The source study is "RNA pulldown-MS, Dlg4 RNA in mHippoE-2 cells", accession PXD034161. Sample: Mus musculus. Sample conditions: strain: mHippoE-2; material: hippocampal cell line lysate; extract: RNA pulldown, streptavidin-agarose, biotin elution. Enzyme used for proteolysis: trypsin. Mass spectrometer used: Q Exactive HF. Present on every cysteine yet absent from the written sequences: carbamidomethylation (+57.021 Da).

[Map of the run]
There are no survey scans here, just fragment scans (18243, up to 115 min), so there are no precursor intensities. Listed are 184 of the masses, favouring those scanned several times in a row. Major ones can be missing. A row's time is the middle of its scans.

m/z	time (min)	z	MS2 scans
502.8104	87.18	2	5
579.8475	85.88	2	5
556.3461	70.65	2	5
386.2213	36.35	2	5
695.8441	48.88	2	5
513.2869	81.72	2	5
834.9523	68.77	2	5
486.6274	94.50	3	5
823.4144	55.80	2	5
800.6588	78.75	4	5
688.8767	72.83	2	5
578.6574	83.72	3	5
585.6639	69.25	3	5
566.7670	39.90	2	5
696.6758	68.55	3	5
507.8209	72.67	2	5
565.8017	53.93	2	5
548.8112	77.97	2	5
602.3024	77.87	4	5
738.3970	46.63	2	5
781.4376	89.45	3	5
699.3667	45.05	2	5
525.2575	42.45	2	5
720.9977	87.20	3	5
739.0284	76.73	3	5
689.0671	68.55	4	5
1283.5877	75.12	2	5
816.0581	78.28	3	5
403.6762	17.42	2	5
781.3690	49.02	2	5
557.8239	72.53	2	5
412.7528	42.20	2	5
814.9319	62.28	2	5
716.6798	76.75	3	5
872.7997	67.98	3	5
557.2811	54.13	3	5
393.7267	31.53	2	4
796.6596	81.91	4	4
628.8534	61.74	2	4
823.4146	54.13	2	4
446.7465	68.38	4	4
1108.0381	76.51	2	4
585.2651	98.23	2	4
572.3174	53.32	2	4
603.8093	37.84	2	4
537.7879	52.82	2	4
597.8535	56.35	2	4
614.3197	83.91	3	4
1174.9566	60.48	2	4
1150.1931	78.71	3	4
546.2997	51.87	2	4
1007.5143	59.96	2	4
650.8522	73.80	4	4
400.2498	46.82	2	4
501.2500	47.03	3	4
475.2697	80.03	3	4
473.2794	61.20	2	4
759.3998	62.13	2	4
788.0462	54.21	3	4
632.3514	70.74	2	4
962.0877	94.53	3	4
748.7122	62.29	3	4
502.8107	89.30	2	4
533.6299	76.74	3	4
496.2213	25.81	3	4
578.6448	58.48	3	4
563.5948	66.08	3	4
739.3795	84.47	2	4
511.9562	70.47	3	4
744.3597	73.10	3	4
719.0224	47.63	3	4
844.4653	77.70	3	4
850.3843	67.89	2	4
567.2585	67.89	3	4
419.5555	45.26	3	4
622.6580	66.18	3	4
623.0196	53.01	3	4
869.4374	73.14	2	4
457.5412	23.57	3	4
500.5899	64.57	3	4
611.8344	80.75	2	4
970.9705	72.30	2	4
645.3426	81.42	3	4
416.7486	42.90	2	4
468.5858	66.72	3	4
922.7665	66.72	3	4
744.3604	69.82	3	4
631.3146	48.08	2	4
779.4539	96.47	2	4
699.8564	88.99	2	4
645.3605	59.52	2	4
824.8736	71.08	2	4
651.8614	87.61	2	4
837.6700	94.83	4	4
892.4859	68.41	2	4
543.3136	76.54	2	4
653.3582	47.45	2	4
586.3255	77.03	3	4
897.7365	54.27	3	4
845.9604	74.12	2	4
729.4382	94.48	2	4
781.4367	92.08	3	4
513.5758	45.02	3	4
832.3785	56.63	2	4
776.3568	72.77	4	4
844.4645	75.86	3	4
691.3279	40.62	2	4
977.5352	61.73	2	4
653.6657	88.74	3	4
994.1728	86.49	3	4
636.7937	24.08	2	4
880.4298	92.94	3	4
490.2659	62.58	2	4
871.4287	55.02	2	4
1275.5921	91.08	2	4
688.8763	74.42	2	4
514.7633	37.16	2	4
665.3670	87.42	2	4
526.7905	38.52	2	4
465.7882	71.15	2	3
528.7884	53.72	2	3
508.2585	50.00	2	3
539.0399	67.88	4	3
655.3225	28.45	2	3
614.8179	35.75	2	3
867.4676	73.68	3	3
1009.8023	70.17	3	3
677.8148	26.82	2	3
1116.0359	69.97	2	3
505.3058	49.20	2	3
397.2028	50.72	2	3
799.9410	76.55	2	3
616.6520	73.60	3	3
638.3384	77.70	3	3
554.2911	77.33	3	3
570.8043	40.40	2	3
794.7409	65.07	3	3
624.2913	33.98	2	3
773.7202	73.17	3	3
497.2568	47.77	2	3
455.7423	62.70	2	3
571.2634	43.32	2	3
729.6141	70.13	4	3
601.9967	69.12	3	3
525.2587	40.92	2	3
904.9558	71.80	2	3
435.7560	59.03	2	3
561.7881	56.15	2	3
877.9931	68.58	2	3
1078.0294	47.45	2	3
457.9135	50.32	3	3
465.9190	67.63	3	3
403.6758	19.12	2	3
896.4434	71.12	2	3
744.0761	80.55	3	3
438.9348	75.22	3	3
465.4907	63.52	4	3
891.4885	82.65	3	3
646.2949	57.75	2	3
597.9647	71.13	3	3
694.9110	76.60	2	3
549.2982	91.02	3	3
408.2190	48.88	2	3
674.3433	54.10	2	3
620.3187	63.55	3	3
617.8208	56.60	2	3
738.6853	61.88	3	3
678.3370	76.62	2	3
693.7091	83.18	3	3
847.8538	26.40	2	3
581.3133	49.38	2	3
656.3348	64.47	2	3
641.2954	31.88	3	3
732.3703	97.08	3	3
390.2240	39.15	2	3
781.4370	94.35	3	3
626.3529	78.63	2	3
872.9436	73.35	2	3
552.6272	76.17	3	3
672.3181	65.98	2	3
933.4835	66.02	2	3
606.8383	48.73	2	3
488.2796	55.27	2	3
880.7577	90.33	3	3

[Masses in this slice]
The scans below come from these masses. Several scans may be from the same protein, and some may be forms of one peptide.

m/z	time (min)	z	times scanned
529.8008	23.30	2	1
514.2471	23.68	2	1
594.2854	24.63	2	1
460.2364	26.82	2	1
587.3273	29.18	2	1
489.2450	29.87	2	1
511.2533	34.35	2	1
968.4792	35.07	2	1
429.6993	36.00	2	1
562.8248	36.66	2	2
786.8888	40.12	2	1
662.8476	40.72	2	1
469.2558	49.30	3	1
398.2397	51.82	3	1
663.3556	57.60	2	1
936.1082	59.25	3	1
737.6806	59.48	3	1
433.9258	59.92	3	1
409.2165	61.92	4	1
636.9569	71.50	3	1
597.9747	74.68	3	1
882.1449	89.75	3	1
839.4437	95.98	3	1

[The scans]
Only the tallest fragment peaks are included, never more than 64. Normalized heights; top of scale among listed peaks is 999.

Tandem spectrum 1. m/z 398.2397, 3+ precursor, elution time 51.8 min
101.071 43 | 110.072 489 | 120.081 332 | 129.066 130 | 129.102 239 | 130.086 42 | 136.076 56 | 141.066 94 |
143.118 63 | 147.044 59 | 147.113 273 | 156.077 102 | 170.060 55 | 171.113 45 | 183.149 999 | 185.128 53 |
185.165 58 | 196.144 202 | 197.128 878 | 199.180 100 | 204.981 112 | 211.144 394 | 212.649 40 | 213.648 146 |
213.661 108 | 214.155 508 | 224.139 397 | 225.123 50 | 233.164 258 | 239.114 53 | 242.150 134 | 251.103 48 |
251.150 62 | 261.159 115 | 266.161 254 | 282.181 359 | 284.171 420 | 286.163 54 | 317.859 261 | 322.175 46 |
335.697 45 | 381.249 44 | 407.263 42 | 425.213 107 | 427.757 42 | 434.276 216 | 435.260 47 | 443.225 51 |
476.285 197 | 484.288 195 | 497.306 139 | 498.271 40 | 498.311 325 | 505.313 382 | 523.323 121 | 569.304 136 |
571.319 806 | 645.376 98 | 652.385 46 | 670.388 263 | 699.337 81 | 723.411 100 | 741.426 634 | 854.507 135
Peak annotations: y1 +K at 147.11, y2 +H at 284.17, y4 +SL at 484.29, y5 +S at 571.32, y5²⁺ at 286.16, y6 +V at 670.39, y6²⁺ at 335.70, y7 +A at 741.43, y8 +I at 854.51, y8²⁺ at 427.76, y9²⁺ +P at 476.29, y9³⁺ at 317.86, b2 +QL at 242.15, b5 +PIA at 523.32, y1-H2O at 129.10, y1-NH3 at 130.09, y2-H2O at 266.16, y7-H2O at 723.41, b2-H2O at 224.14, b2-NH3 at 225.12, b3-NH3 at 322.18, b4-H2O at 434.28, b4-NH3 at 435.26, b5-H2O at 505.31, a1 at 101.07, a2 at 214.16, AV-CO internal at 143.12, AV internal at 171.11, LP-CO internal at 183.15, IA internal at 185.13, LP internal at 211.14, LH internal at 251.15, PIA internal at 282.18, PIAV internal at 381.25, SSLH internal at 425.21, imm(H) at 110.07
Suggested sequence: QLPIAVSSLHK
Match probability: 99%
Source protein: U6 snRNA (guanine-N(2))-methyltransferase THUMPD2 (Thumpd2, Q9CZB3)

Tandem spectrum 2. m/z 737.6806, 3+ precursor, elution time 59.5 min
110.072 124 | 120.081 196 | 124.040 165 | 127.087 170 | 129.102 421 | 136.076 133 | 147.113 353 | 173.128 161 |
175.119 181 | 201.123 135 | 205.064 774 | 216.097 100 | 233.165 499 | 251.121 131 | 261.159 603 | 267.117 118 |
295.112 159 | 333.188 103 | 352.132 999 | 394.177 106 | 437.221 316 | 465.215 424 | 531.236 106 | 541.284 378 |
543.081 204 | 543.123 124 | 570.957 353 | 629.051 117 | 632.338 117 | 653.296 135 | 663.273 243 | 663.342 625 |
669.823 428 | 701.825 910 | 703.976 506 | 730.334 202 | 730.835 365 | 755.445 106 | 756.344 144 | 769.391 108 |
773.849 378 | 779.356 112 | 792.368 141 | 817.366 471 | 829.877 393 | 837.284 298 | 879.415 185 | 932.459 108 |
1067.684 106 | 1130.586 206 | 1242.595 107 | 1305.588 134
Peak annotations: y1 +R at 175.12, y3 +AS at 333.19, y5 +HA at 541.28, y7 +EV at 769.39, y8 +Y at 932.46, y11 +PEM[+15.9949] at 1305.59, y11²⁺ at 653.30, y12²⁺ +P at 701.83, y13²⁺ +G at 730.33, y14²⁺ +S at 773.85, y15²⁺ +S at 817.37, b2 +GM[+15.9949] at 205.06, b3 +F at 352.13, b4 +L at 465.22, y12-CH4SO²⁺ at 669.82, a4 at 437.22, IS-CO internal at 173.13, IS internal at 201.12, FL-CO internal at 233.17, FL internal at 261.16, M[+15.9949]F-CO internal at 267.12, M[+15.9949]F internal at 295.11, imm(H) at 110.07, imm(F) at 120.08, imm(Y) at 136.08
Suggested sequence: GM[+15.9949]FLISSGPPEM[+15.9949]YEVHAASR
Match probability: 99%
Source protein: Rho guanine nucleotide exchange factor 2 (Arhgef2, Q60875)

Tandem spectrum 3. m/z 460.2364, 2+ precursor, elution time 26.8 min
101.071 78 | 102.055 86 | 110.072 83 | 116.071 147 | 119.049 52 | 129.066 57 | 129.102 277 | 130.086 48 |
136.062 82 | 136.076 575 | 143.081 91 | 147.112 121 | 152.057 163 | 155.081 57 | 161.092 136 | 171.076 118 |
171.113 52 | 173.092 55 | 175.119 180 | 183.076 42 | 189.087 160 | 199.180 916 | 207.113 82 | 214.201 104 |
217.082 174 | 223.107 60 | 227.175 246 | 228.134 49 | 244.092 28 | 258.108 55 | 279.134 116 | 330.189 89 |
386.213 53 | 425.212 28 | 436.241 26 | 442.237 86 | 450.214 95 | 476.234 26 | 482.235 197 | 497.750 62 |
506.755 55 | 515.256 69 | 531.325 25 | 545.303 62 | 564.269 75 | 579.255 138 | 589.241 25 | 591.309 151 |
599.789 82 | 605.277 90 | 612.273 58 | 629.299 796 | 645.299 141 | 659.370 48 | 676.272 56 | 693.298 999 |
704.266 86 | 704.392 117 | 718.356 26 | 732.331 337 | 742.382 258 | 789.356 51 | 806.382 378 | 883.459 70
Peak annotations: y1 +R at 175.12, y3 +M[+15.9949]Q at 450.21, y4 +E at 579.26, y5 +N at 693.30, y6 +L at 806.38, b2 +IL at 227.18, y3-CH4SO at 386.21, y4-CH4SO at 515.26, y5-CH4SO at 629.30, y5-NH3 at 676.27, y6-CH4SO at 742.38, y6-NH3 at 789.36, a2 at 199.18, imm(Q) at 101.07, imm(E) at 102.06
Suggested sequence: ILNEM[+15.9949]QR
Match probability: 99%
Source protein: U6 snRNA (guanine-N(2))-methyltransferase THUMPD2 (Thumpd2, Q9CZB3)

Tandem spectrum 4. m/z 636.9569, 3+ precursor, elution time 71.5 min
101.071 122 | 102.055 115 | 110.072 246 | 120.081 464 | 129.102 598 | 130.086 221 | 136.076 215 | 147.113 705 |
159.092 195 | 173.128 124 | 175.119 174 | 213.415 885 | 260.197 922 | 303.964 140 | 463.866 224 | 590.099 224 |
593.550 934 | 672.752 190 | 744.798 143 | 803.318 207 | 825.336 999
Peak annotations: -
Suggested sequence: no reliable match

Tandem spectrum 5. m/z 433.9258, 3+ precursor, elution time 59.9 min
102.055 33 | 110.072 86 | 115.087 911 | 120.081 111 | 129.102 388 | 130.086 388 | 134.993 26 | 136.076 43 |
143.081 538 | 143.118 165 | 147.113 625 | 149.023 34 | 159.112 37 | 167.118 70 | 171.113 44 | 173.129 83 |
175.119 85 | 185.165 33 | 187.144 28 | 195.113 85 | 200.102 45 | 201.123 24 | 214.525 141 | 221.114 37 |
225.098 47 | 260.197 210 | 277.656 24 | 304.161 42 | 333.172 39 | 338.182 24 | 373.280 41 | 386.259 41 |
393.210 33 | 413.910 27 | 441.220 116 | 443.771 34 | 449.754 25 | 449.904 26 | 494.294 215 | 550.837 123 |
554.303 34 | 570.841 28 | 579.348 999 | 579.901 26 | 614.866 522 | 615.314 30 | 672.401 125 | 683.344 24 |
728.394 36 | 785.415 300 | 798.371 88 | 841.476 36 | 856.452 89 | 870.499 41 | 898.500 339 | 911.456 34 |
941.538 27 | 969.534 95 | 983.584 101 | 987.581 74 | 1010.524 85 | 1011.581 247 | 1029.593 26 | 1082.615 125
Peak annotations: y1 +K at 147.11, y2 +L at 260.20, y3 +L at 373.28, y3²⁺ at 187.14, y6²⁺ +RIE at 386.26, y7²⁺ +D at 443.77, y8 +T at 987.58, y8²⁺ at 494.29, y9²⁺ +L at 550.84, y10²⁺ +G at 579.35, y11²⁺ +A at 614.87, b2 +AA at 143.08, b3 +G at 200.10, y1-H2O at 129.10, y1-NH3 at 130.09, a2 at 115.09, GL-CO internal at 143.12, GL internal at 171.11, imm(E) at 102.06
Suggested sequence: AAGLTDRIELLK
Match probability: 99%
Source protein: U6 snRNA (guanine-N(2))-methyltransferase THUMPD2 (Thumpd2, Q9CZB3)

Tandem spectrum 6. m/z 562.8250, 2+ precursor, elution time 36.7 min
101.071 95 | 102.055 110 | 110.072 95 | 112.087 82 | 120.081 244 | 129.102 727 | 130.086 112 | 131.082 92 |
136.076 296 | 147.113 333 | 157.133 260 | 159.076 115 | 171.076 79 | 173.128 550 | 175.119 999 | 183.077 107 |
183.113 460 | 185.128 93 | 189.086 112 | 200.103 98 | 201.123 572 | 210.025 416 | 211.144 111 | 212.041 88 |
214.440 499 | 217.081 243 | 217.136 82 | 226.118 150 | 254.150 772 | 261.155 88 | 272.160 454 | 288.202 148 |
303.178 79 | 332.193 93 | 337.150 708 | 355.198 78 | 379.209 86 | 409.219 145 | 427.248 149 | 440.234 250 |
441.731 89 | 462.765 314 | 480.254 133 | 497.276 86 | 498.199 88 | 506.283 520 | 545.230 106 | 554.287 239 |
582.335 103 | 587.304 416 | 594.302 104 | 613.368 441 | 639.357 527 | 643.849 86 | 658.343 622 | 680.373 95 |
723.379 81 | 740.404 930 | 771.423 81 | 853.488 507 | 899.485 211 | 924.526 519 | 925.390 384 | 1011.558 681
Peak annotations: y1 +K at 147.11, y2 +N at 261.16, y3 +A at 332.19, y5 +HL at 582.34, y6 +G at 639.36, y7 +T at 740.40, y8 +L at 853.49, y8²⁺ at 427.25, y9 +A at 924.53, y9²⁺ at 462.77, y10 +S at 1011.56, y10²⁺ at 506.28, b2 +IS at 201.12, b3 +A at 272.16, b7 at 680.37, y1-H2O at 129.10, y1-NH3 at 130.09, y7-NH3 at 723.38, y10-H2O²⁺ at 497.28, b2-H2O at 183.11, b3-H2O at 254.15, a2 at 173.13, SA-CO internal at 131.08, AL-CO internal at 157.13, SA internal at 159.08, AL internal at 185.13, GHLA internal at 379.21, LTGH internal at 409.22, imm(H) at 110.07
Suggested sequence: ISALTGHLANK
Match probability: 99%
Source protein: Ankycorbin (Rai14, Q9EP71)

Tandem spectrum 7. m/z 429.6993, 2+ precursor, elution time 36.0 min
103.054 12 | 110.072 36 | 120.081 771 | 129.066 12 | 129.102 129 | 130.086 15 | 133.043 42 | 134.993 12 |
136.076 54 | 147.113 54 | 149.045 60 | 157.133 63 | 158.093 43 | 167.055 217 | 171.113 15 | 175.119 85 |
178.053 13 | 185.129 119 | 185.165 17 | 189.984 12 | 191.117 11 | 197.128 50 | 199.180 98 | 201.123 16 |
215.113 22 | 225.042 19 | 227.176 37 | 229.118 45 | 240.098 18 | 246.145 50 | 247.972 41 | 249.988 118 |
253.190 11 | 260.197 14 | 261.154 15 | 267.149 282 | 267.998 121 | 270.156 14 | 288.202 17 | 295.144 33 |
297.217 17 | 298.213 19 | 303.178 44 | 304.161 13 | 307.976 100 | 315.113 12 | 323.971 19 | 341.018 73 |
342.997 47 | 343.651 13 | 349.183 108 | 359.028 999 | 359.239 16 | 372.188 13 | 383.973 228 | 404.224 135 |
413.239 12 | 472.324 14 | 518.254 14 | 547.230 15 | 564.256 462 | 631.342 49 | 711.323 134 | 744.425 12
Peak annotations: y1 +R at 175.12, y3 +AG at 303.18, y4 +T at 404.22, y5 +C at 564.26, y6 +F at 711.32, b2 +FF at 295.14, y1-NH3 at 158.09, y2-NH3 at 215.11, y5-NH3 at 547.23, a2 at 267.15, imm(F) at 120.08, imm(C(cam)) at 133.04
Suggested sequence: FFCTAGR
Match probability: 99%
Source protein: U6 snRNA (guanine-N(2))-methyltransferase THUMPD2 (Thumpd2, Q9CZB3)

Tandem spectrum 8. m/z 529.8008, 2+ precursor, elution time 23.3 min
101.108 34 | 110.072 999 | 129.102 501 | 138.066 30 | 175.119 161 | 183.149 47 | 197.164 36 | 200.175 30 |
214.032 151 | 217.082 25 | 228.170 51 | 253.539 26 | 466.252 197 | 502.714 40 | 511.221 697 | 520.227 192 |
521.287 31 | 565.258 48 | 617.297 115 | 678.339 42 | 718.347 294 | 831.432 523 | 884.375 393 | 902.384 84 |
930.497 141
Peak annotations: y1 +R at 175.12, y6 at 617.30, y7 +T at 718.35, y8 +I at 831.43, y9 +V at 930.50, b2 +KV at 228.17, a1 at 101.11, a2 at 200.18, parent-NH3²⁺ at 521.29
Suggested sequence: KVITGQEAGR
Match probability: 99%
Source protein: U6 snRNA (guanine-N(2))-methyltransferase THUMPD2 (Thumpd2, Q9CZB3)

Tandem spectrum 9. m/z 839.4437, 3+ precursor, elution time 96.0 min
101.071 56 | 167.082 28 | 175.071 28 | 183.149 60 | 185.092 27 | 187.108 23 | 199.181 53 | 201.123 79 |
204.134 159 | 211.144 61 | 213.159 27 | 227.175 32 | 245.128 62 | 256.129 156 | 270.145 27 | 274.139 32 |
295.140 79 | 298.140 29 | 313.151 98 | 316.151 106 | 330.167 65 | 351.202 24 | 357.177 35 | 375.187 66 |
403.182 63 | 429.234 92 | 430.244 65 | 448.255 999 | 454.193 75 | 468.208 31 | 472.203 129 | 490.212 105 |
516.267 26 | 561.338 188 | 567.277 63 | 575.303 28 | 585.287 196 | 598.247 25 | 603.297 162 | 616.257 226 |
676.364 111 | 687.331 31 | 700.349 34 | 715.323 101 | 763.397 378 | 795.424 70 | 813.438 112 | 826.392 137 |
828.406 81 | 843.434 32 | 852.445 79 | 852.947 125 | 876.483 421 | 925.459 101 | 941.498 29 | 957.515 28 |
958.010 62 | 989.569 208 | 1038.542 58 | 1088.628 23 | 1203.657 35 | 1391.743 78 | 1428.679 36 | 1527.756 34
Peak annotations: y2 +GK at 204.13, y3 +F at 351.20, y4 +P at 448.26, y5 +I at 561.34, y6 +D at 676.36, y7 +S at 763.40, y8 +I at 876.48, y9 +I at 989.57, y10 +V at 1088.63, y11 +D at 1203.66, y13 +ST at 1391.74, y16²⁺ +PSQ at 852.45, y18²⁺ +PL at 957.52, b2 +SS at 175.07, b3 +V at 274.14, b4 +T at 375.19, b5 +D at 490.21, b6 +L at 603.30, b7 +P at 700.35, b8 +L at 813.44, b14 at 1428.68, b15 +V at 1527.76, y2-NH3 at 187.11, y4-H2O at 430.24, y16-H2O²⁺ at 843.43, b3-H2O at 256.13, b4-H2O at 357.18, b5-H2O at 472.20, b6-H2O at 585.29, b8-H2O at 795.42, a6 at 575.30, PS-H2O internal at 167.08, LP-CO internal at 183.15, PS internal at 185.09, II-CO internal at 199.18, VT internal at 201.12, LP internal at 211.14, VI internal at 213.16, II internal at 227.18, PF internal at 245.13, PSQ-H2O internal at 295.14, VTD-H2O internal at 298.14, PSQ internal at 313.15, VTD internal at 316.15, TDL internal at 330.17, SVTD internal at 403.18, VTDL internal at 429.23, PSQSTD internal at 616.26, imm(Q) at 101.07, y16²⁺ M+1 at 852.95, y18²⁺ M+1 at 958.01
Suggested sequence: SSVTDLPLPSQSTDVIISDIPFGK
Match probability: 99%
Source protein: U6 snRNA (guanine-N(2))-methyltransferase THUMPD2 (Thumpd2, Q9CZB3)

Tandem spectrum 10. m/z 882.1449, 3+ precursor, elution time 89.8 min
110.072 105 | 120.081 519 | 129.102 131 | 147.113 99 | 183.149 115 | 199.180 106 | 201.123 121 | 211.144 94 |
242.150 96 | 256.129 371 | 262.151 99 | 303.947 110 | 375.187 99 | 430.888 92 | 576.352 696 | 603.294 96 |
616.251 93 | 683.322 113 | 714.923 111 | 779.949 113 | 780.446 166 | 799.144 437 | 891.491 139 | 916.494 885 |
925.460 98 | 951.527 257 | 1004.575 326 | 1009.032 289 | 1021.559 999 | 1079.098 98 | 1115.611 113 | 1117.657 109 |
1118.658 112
Against scan 9, the neutral mass is about 128.10 Da heavier. Recurring here: that scan's b4 and b6. Moved by the same mass, divided by the ion's charge: that scan's y4 to 576.35 (y5 here), y7 to 891.49 (y8 here), y8 to 1004.58 (y9 here), y9 to 1117.66 (y10 here), y16²⁺ to 916.49 (y17²⁺ here).
Peak annotations: y1 +K at 147.11, y5 at 576.35, y8 +SDI at 891.49, y9 +I at 1004.58, y10 +I at 1117.66, y17²⁺ at 916.49, y19²⁺ +PL at 1021.56, b4 at 375.19, b6 +DL at 603.29, y1-H2O at 129.10, b3-H2O at 256.13, LP-CO internal at 183.15, VT internal at 201.12, LP internal at 211.14, imm(F) at 120.08, y10 M+1 at 1118.66
Suggested sequence: SSVTDLPLPSQSTDVIISDIPFGKK
Match probability: 90%
Source protein: U6 snRNA (guanine-N(2))-methyltransferase THUMPD2 (Thumpd2, Q9CZB3)

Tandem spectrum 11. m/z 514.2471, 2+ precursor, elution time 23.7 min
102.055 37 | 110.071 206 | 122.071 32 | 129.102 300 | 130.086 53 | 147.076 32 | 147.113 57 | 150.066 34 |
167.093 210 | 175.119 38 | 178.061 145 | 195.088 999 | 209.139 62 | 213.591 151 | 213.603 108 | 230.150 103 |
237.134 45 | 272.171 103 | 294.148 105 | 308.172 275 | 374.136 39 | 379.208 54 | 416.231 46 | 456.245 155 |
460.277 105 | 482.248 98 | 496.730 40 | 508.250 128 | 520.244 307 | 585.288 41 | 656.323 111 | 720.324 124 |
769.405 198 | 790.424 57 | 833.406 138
Peak annotations: y1 +K at 147.11, y2 +M[+15.9949] at 294.15, y4 +PE at 520.24, y6 +AE at 720.32, y7 +I at 833.41, b2 +GH at 195.09, b3 +I at 308.17, b4 +A at 379.21, b5 +E at 508.25, y1-H2O at 129.10, y1-NH3 at 130.09, y2-CH4SO at 230.15, y4-CH4SO at 456.25, y5-CH4SO at 585.29, y6-CH4SO at 656.32, y7-CH4SO at 769.41, a2 at 167.09, parent-CH4SO²⁺ at 482.25, PEM[+15.9949] internal at 374.14, imm(E) at 102.06, imm(H) at 110.07
Suggested sequence: GHIAEPEM[+15.9949]K
Match probability: 99%
Source protein: U6 snRNA (guanine-N(2))-methyltransferase THUMPD2 (Thumpd2, Q9CZB3)

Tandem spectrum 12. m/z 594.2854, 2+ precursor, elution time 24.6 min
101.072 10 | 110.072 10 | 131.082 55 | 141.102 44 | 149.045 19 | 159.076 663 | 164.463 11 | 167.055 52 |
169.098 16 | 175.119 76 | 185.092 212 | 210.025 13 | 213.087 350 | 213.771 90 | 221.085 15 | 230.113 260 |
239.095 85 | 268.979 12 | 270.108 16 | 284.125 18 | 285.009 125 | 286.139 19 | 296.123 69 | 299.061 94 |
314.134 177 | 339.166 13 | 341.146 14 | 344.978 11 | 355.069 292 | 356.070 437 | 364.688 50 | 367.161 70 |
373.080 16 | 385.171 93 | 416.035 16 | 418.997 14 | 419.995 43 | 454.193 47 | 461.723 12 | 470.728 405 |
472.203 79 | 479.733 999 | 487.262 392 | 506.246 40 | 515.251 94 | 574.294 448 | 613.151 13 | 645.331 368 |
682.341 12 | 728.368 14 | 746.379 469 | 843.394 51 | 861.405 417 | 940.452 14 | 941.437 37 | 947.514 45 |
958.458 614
Peak annotations: y1 +R at 175.12, y4 +PSQ at 487.26, y5 +S at 574.29, y6 +A at 645.33, y7 +T at 746.38, y8 +D at 861.41, y9 +P at 958.46, y9²⁺ at 479.73, y10²⁺ +A at 515.25, b2 +TG at 159.08, b3 +A at 230.11, y7-H2O at 728.37, y7-H2O²⁺ at 364.69, y8-H2O at 843.39, y9-H2O at 940.45, y9-NH3 at 941.44, y9-H2O²⁺ at 470.73, y10-H2O²⁺ at 506.25, a2 at 131.08, AP-CO internal at 141.10, AP internal at 169.10, SP internal at 185.09, PD internal at 213.09, APD internal at 284.13, PDT-H2O internal at 296.12, PDT internal at 314.13, GAPD internal at 341.15, APDT internal at 385.17, PDTAS internal at 472.20, imm(Q) at 101.07
Suggested sequence: TGAPDTASPSQR
Match probability: 99%
Source protein: U6 snRNA (guanine-N(2))-methyltransferase THUMPD2 (Thumpd2, Q9CZB3)

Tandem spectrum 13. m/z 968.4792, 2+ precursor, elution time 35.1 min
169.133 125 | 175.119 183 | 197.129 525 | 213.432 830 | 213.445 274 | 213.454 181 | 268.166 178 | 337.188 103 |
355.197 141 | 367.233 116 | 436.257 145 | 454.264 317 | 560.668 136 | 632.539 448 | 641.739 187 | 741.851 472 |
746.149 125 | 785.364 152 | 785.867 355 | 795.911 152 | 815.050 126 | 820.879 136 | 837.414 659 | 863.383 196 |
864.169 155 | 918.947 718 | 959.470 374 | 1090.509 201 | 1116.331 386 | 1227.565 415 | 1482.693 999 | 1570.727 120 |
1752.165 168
Peak annotations: y1 +R at 175.12, y9 at 863.38, y11 +NI at 1090.51, y12 +H at 1227.57, y15 +PSA at 1482.69, y15²⁺ at 741.85, y16²⁺ +S at 785.36, y17²⁺ +A at 820.88, y19²⁺ +PV at 918.95, b2 +VP at 197.13, b4 +VA at 367.23, b5 +S at 454.26, b5-H2O at 436.26, a2 at 169.13, parent-H2O²⁺ at 959.47, PVA internal at 268.17, PVAS internal at 355.20
Suggested sequence: VPVASPSAHNISSSSGAPDR
Match probability: 90%
Source protein: Serine/threonine-protein kinase MARK2 (Mark2, Q05512)

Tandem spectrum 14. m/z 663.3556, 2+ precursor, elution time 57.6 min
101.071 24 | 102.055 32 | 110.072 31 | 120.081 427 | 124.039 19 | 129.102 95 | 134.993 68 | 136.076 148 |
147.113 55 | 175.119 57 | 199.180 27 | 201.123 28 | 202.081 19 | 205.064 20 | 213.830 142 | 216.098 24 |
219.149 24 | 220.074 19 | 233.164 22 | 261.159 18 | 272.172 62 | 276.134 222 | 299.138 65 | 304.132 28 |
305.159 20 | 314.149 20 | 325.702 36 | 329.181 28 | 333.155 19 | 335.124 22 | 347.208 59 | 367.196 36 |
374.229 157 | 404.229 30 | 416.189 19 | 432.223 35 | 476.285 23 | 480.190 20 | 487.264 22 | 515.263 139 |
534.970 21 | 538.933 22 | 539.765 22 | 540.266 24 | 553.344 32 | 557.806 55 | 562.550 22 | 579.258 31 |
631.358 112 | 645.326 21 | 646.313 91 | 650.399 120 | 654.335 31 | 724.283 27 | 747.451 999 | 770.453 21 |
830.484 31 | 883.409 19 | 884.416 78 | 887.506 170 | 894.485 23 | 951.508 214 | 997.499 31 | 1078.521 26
Peak annotations: y1 +R at 175.12, y2 +P at 272.17, y5 +PAL at 553.34, y6 +P at 650.40, y6²⁺ at 325.70, y7 +P at 747.45, y7²⁺ at 374.23, y8 +M[+15.9949] at 894.49, y9 +G at 951.51, b3 +AGF at 276.13, b5 +VG at 432.22, b6 +M[+15.9949] at 579.26, y8-CH4SO at 830.48, y9-CH4SO at 887.51, b6-CH4SO at 515.26, a2 at 101.07, a5 at 404.23, parent-CH4SO²⁺ at 631.36, GM[+15.9949] internal at 205.06, VGM[+15.9949] internal at 304.13, PPPAL internal at 476.29, imm(F) at 120.08
Suggested sequence: AGFVGM[+15.9949]PPPALPR
Match probability: 99%
Source protein: Rho guanine nucleotide exchange factor 2 (Arhgef2, Q60875)

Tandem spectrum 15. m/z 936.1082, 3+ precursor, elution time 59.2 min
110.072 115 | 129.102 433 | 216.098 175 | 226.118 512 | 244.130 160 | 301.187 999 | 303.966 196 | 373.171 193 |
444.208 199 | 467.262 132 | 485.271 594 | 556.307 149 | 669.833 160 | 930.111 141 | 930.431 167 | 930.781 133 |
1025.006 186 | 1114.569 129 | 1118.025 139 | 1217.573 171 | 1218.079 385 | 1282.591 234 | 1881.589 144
Peak annotations: y3 +PGK at 301.19, y5 +PS at 485.27, y6 +A at 556.31, y11 at 1114.57, y13²⁺ +HS at 669.83, y23²⁺ at 1217.57, b2 +DK at 244.13, b3 +E at 373.17, b4 +A at 444.21, y1-H2O at 129.10, y5-H2O at 467.26, b2-H2O at 226.12, parent-H2O³⁺ at 930.11, parent-NH3³⁺ at 930.43, QS internal at 216.10, imm(H) at 110.07, y23²⁺ M+1 at 1218.08
Suggested sequence: DKEAEADLSFQSFHSTQTDLAPSPGK
Match probability: 90%
Source protein: Ankycorbin (Rai14, Q9EP71)

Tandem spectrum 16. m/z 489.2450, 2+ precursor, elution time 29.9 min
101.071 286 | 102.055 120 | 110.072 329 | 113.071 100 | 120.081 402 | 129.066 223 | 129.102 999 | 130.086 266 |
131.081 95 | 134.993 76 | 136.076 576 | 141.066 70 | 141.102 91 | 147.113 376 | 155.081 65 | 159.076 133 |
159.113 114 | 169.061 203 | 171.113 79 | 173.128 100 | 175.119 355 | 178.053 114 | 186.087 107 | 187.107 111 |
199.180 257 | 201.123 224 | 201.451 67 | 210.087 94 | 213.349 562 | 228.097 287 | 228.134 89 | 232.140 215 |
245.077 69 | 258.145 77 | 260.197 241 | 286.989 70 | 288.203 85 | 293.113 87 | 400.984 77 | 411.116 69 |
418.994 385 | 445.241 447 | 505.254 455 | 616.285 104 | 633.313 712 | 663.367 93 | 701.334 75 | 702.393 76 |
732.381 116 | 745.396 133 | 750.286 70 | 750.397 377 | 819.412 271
Peak annotations: y1 +R at 175.12, y2 +G at 232.14, y4 +CL at 505.25, y5 +Q at 633.31, y6 +V at 732.38, y7 +S at 819.41, b2 +AS at 159.08, y5-NH3 at 616.29, b2-H2O at 141.07, b3-H2O at 228.10, a2 at 131.08, imm(Q) at 101.07
Suggested sequence: ASSVQCLGR
Match probability: 99%
Source protein: U6 snRNA (guanine-N(2))-methyltransferase THUMPD2 (Thumpd2, Q9CZB3)

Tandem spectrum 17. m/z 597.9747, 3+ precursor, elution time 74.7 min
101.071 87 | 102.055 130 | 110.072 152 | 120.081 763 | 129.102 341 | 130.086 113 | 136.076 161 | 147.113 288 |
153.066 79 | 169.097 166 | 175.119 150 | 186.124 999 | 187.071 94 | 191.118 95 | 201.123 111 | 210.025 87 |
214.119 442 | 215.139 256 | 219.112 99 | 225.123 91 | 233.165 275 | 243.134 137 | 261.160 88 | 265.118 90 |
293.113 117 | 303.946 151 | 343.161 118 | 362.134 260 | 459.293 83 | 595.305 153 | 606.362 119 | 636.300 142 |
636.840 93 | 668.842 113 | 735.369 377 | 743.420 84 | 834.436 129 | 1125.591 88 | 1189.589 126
Peak annotations: y1 +K at 147.11, y4 +QAL at 459.29, y5 +F at 606.36, y6 +H at 743.42, y10²⁺ at 595.31, y11²⁺ +F at 668.84, b2 +NV at 214.12, b3 +E at 343.16, y1-H2O at 129.10, y1-NH3 at 130.09, y11-CH4SO²⁺ at 636.84, a2 at 186.12, FA-CO internal at 191.12, EL-CO internal at 215.14, FA internal at 219.11, EL-H2O internal at 225.12, LF-CO internal at 233.17, EL internal at 243.13, LF internal at 261.16, imm(Q) at 101.07, imm(E) at 102.06, imm(H) at 110.07, imm(F) at 120.08
Suggested sequence: NVELFAEM[+15.9949]VHFQALK
Match probability: 99%
Source protein: Rho guanine nucleotide exchange factor 2 (Arhgef2, Q60875)

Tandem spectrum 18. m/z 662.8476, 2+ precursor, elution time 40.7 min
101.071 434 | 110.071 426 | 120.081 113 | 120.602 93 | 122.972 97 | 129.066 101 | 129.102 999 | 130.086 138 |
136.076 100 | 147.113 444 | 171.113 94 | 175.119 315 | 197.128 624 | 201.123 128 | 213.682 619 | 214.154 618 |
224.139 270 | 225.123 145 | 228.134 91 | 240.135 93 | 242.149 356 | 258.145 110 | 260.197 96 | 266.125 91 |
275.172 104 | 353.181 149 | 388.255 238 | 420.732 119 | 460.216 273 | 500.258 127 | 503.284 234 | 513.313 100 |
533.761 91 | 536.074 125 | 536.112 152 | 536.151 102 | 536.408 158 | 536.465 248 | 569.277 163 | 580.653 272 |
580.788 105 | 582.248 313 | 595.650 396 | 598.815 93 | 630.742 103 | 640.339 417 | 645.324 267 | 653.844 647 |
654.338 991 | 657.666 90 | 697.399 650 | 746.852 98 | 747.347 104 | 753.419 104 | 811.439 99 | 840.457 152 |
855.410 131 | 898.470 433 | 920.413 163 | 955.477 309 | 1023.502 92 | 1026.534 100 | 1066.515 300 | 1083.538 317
Peak annotations: y1 +K at 147.11, y2 +Q at 275.17, y3 +L at 388.26, y4 +D at 503.28, y5 +H at 640.34, y6 +L at 753.42, y7 +S at 840.46, y7²⁺ at 420.73, y8 +D at 955.48, y9 +Q at 1083.54, y10²⁺ +L at 598.82, b2 +QL at 242.15, y1-H2O at 129.10, y1-NH3 at 130.09, y2-NH3 at 258.15, y9-NH3 at 1066.52, y9-NH3²⁺ at 533.76, b2-H2O at 224.14, b2-NH3 at 225.12, b3-NH3 at 353.18, b8-NH3 at 920.41, b8-H2O²⁺ at 460.22, b10-H2O²⁺ at 580.79, a1 at 101.07, a2 at 214.15, parent-H2O²⁺ at 653.84, parent-NH3²⁺ at 654.34, SL internal at 201.12, imm(H) at 110.07
Suggested sequence: QLQDSLHDLQK
Match probability: 99%
Source protein: Ankycorbin (Rai14, Q9EP71)

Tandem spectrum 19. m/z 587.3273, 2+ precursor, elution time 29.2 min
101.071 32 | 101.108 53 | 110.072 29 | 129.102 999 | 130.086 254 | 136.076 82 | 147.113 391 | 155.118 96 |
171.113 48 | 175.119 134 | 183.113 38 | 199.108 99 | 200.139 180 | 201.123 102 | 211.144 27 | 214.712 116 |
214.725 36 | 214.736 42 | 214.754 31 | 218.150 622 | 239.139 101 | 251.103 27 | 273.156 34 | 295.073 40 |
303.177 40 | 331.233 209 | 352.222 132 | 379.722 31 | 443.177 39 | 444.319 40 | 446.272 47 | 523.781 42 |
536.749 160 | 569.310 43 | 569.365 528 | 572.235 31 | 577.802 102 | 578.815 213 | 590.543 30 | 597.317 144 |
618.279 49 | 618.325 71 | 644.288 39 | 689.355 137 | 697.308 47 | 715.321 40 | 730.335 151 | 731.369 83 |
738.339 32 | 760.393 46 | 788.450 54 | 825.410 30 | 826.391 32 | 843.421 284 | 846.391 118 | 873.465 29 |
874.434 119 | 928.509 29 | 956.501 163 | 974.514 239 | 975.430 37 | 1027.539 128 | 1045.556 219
Peak annotations: y1 +K at 147.11, y2 +A at 218.15, y3 +I at 331.23, y4 +I at 444.32, y7 +NET at 788.45, y9 +GE at 974.51, y10 +A at 1045.56, b2 +KA at 200.14, b7 at 730.34, b8 +I at 843.42, b9 +I at 956.50, b10 +A at 1027.54, y1-H2O at 129.10, y1-NH3 at 130.09, y2-NH3 at 201.12, b2-NH3 at 183.11, b8-H2O at 825.41, b8-NH3 at 826.39, a1 at 101.11, a9 at 928.51, parent-NH3²⁺ at 578.82
Suggested sequence: KAGENETIIAK
Match probability: 99%
Source protein: U6 snRNA (guanine-N(2))-methyltransferase THUMPD2 (Thumpd2, Q9CZB3)

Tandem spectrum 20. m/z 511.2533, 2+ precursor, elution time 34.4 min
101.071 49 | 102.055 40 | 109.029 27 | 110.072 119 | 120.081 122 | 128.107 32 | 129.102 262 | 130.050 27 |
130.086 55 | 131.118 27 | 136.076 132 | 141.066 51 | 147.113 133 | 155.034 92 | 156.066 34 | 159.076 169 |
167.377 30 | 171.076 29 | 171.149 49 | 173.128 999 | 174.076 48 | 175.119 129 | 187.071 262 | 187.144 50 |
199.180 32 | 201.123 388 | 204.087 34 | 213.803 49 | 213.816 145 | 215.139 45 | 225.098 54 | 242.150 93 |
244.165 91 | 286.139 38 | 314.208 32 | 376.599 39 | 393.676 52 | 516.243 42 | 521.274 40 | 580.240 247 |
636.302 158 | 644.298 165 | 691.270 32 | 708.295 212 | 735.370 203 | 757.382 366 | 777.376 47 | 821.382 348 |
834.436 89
Peak annotations: y1 +R at 175.12, y4 +EM[+15.9949]E at 580.24, y5 +Q at 708.30, y6 +L at 821.38, b2 +SI at 201.12, b3 +L at 314.21, y4-CH4SO at 516.24, y5-CH4SO at 644.30, y5-NH3 at 691.27, y6-CH4SO at 757.38, a2 at 173.13, imm(Q) at 101.07, imm(E) at 102.06
Suggested sequence: SILQEM[+15.9949]ER
Match probability: 98%
Source protein: U6 snRNA (guanine-N(2))-methyltransferase THUMPD2 (Thumpd2, Q9CZB3)

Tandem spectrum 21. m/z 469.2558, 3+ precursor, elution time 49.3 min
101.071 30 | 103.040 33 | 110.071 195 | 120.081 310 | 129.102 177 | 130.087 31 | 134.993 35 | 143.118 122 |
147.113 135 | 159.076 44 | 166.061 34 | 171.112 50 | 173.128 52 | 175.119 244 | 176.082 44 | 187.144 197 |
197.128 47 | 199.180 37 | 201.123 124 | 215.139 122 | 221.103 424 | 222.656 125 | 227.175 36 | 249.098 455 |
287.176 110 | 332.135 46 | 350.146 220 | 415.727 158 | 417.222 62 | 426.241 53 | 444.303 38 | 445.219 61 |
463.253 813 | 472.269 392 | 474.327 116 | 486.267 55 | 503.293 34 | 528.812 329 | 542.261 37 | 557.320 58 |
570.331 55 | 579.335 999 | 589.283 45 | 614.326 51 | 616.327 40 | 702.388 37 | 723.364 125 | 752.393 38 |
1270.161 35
Peak annotations: y1 +R at 175.12, y3 +LR at 444.30, y3²⁺ at 222.66, y4²⁺ +E at 287.18, y5 +E at 702.39, y6²⁺ +Q at 415.73, y7²⁺ +L at 472.27, y8²⁺ +L at 528.81, y9²⁺ +T at 579.34, b2 +[-17.0265]-QH at 249.10, b3 +T at 350.15, b10²⁺ at 616.33, y9-H2O²⁺ at 570.33, b3-H2O at 332.14, b4-H2O at 445.22, a2 at 221.10, parent-H2O³⁺ at 463.25, TL-CO internal at 187.14, TL-H2O internal at 197.13, LL-CO internal at 199.18, TL internal at 215.14, LL internal at 227.18, imm(Q) at 101.07, imm(H) at 110.07
Suggested sequence: [-17.0265]-QHTLLQEELRR
Match probability: 99%
Source protein: Rho guanine nucleotide exchange factor 2 (Arhgef2, Q60875)

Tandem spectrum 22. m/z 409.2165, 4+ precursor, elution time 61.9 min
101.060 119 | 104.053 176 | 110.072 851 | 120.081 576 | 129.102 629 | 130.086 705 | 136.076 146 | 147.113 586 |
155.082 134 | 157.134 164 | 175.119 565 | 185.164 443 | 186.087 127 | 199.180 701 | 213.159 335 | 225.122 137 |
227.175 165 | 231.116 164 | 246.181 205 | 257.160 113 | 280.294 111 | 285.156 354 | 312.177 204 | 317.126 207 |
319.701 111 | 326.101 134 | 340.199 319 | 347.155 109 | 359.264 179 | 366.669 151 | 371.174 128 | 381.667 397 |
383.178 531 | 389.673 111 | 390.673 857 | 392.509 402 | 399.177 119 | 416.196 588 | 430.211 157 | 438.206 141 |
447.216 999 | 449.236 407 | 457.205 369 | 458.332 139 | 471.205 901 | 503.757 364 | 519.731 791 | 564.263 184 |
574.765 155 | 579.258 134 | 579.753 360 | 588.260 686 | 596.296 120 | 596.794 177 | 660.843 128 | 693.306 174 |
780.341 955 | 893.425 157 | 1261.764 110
Peak annotations: y1 +R at 175.12, y2 +H at 312.18, y3 +H at 449.24, y3²⁺ at 225.12, y4 +D at 564.26, y5 +E at 693.31, y5²⁺ at 347.16, y6 +S at 780.34, y6²⁺ at 390.67, y7 +L at 893.43, y7²⁺ at 447.22, y8²⁺ +L at 503.76, b4 at 285.16, b5 +M at 416.20, y6-H2O²⁺ at 381.67, y7-H2O²⁺ at 438.21, a2 at 129.10, a4 at 257.16, VL-CO internal at 185.16, GGA internal at 186.09, LL-CO internal at 199.18, VL internal at 213.16, LL internal at 227.18, MV internal at 231.12, GGAM internal at 317.13, imm(M) at 104.05, imm(H) at 110.07
Suggested sequence: VGGAMVLLLSEDHHR
Match probability: 99%
Source protein: U6 snRNA (guanine-N(2))-methyltransferase THUMPD2 (Thumpd2, Q9CZB3)

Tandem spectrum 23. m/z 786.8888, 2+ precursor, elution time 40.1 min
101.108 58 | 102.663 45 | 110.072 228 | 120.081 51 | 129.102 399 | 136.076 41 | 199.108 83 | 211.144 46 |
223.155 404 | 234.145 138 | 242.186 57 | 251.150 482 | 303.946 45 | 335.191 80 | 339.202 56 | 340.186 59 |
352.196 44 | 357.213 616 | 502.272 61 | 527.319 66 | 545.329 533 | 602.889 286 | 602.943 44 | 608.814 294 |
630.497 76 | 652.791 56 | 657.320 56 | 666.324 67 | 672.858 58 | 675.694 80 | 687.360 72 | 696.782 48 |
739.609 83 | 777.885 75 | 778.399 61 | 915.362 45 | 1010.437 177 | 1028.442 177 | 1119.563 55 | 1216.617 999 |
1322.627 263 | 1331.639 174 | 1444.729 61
Peak annotations: y2 +SK at 234.15, y3 +T at 335.19, y5 +PL at 545.33, y13 at 1322.63, b2 +HL at 251.15, b3 +T at 352.20, b9 at 915.36, b10 +I at 1028.44, y1-H2O at 129.10, y5-H2O at 527.32, b10-H2O at 1010.44, a2 at 223.16, parent-H2O²⁺ at 777.89, imm(K) at 101.11, imm(H) at 110.07
Suggested sequence: HLTDCGGSSIPLTSK
Match probability: 90%
Source protein: U6 snRNA (guanine-N(2))-methyltransferase THUMPD2 (Thumpd2, Q9CZB3)

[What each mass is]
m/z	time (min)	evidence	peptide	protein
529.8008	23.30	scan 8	KVITGQEAGR	Thumpd2
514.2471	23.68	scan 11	GHIAEPEM[+15.9949]K	Thumpd2
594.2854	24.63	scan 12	TGAPDTASPSQR	Thumpd2
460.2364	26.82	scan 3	ILNEM[+15.9949]QR	Thumpd2
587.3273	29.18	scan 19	KAGENETIIAK	Thumpd2
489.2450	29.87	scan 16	ASSVQCLGR	Thumpd2
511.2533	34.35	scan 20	SILQEM[+15.9949]ER	Thumpd2
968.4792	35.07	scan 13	VPVASPSAHNISSSSGAPDR	Mark2
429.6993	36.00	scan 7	FFCTAGR	Thumpd2
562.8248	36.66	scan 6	ISALTGHLANK	Rai14
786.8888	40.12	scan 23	HLTDCGGSSIPLTSK	Thumpd2
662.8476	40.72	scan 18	QLQDSLHDLQK	Rai14
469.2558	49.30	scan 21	[-17.0265]-QHTLLQEELRR	Arhgef2
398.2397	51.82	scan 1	QLPIAVSSLHK	Thumpd2
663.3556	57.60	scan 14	AGFVGM[+15.9949]PPPALPR	Arhgef2
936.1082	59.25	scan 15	DKEAEADLSFQSFHSTQTDLAPSPGK	Rai14
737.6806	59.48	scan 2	GM[+15.9949]FLISSGPPEM[+15.9949]YEVHAASR	Arhgef2
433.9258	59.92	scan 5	AAGLTDRIELLK	Thumpd2
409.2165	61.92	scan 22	VGGAMVLLLSEDHHR	Thumpd2
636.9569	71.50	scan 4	unassigned	-
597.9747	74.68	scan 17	NVELFAEM[+15.9949]VHFQALK	Arhgef2
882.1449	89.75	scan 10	SSVTDLPLPSQSTDVIISDIPFGKK	Thumpd2
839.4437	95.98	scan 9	SSVTDLPLPSQSTDVIISDIPFGK	Thumpd2

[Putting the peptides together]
- Scans 1, 3, 5, 7, 8, 9, 10, 11, 12, 16, 19, 20, 22 and 23: 14 peptides of U6 snRNA (guanine-N(2))-methyltransferase THUMPD2 (Thumpd2, Q9CZB3). These scans cover residues 18-24, 77-87, 90-96, 136-146, 219-228, 344-380, 389-396, 400-438 and 446-466 of its 528 residues.
- Scans 2, 14, 17 and 21: 4 peptides of Rho guanine nucleotide exchange factor 2 (Arhgef2, Q60875). These scans cover residues 538-557, 612-639 and 809-819 of its 985 residues.
- Scans 6, 15 and 18: 3 peptides of Ankycorbin (Rai14, Q9EP71). These scans cover residues 377-402, 434-444 and 750-760 of its 979 residues.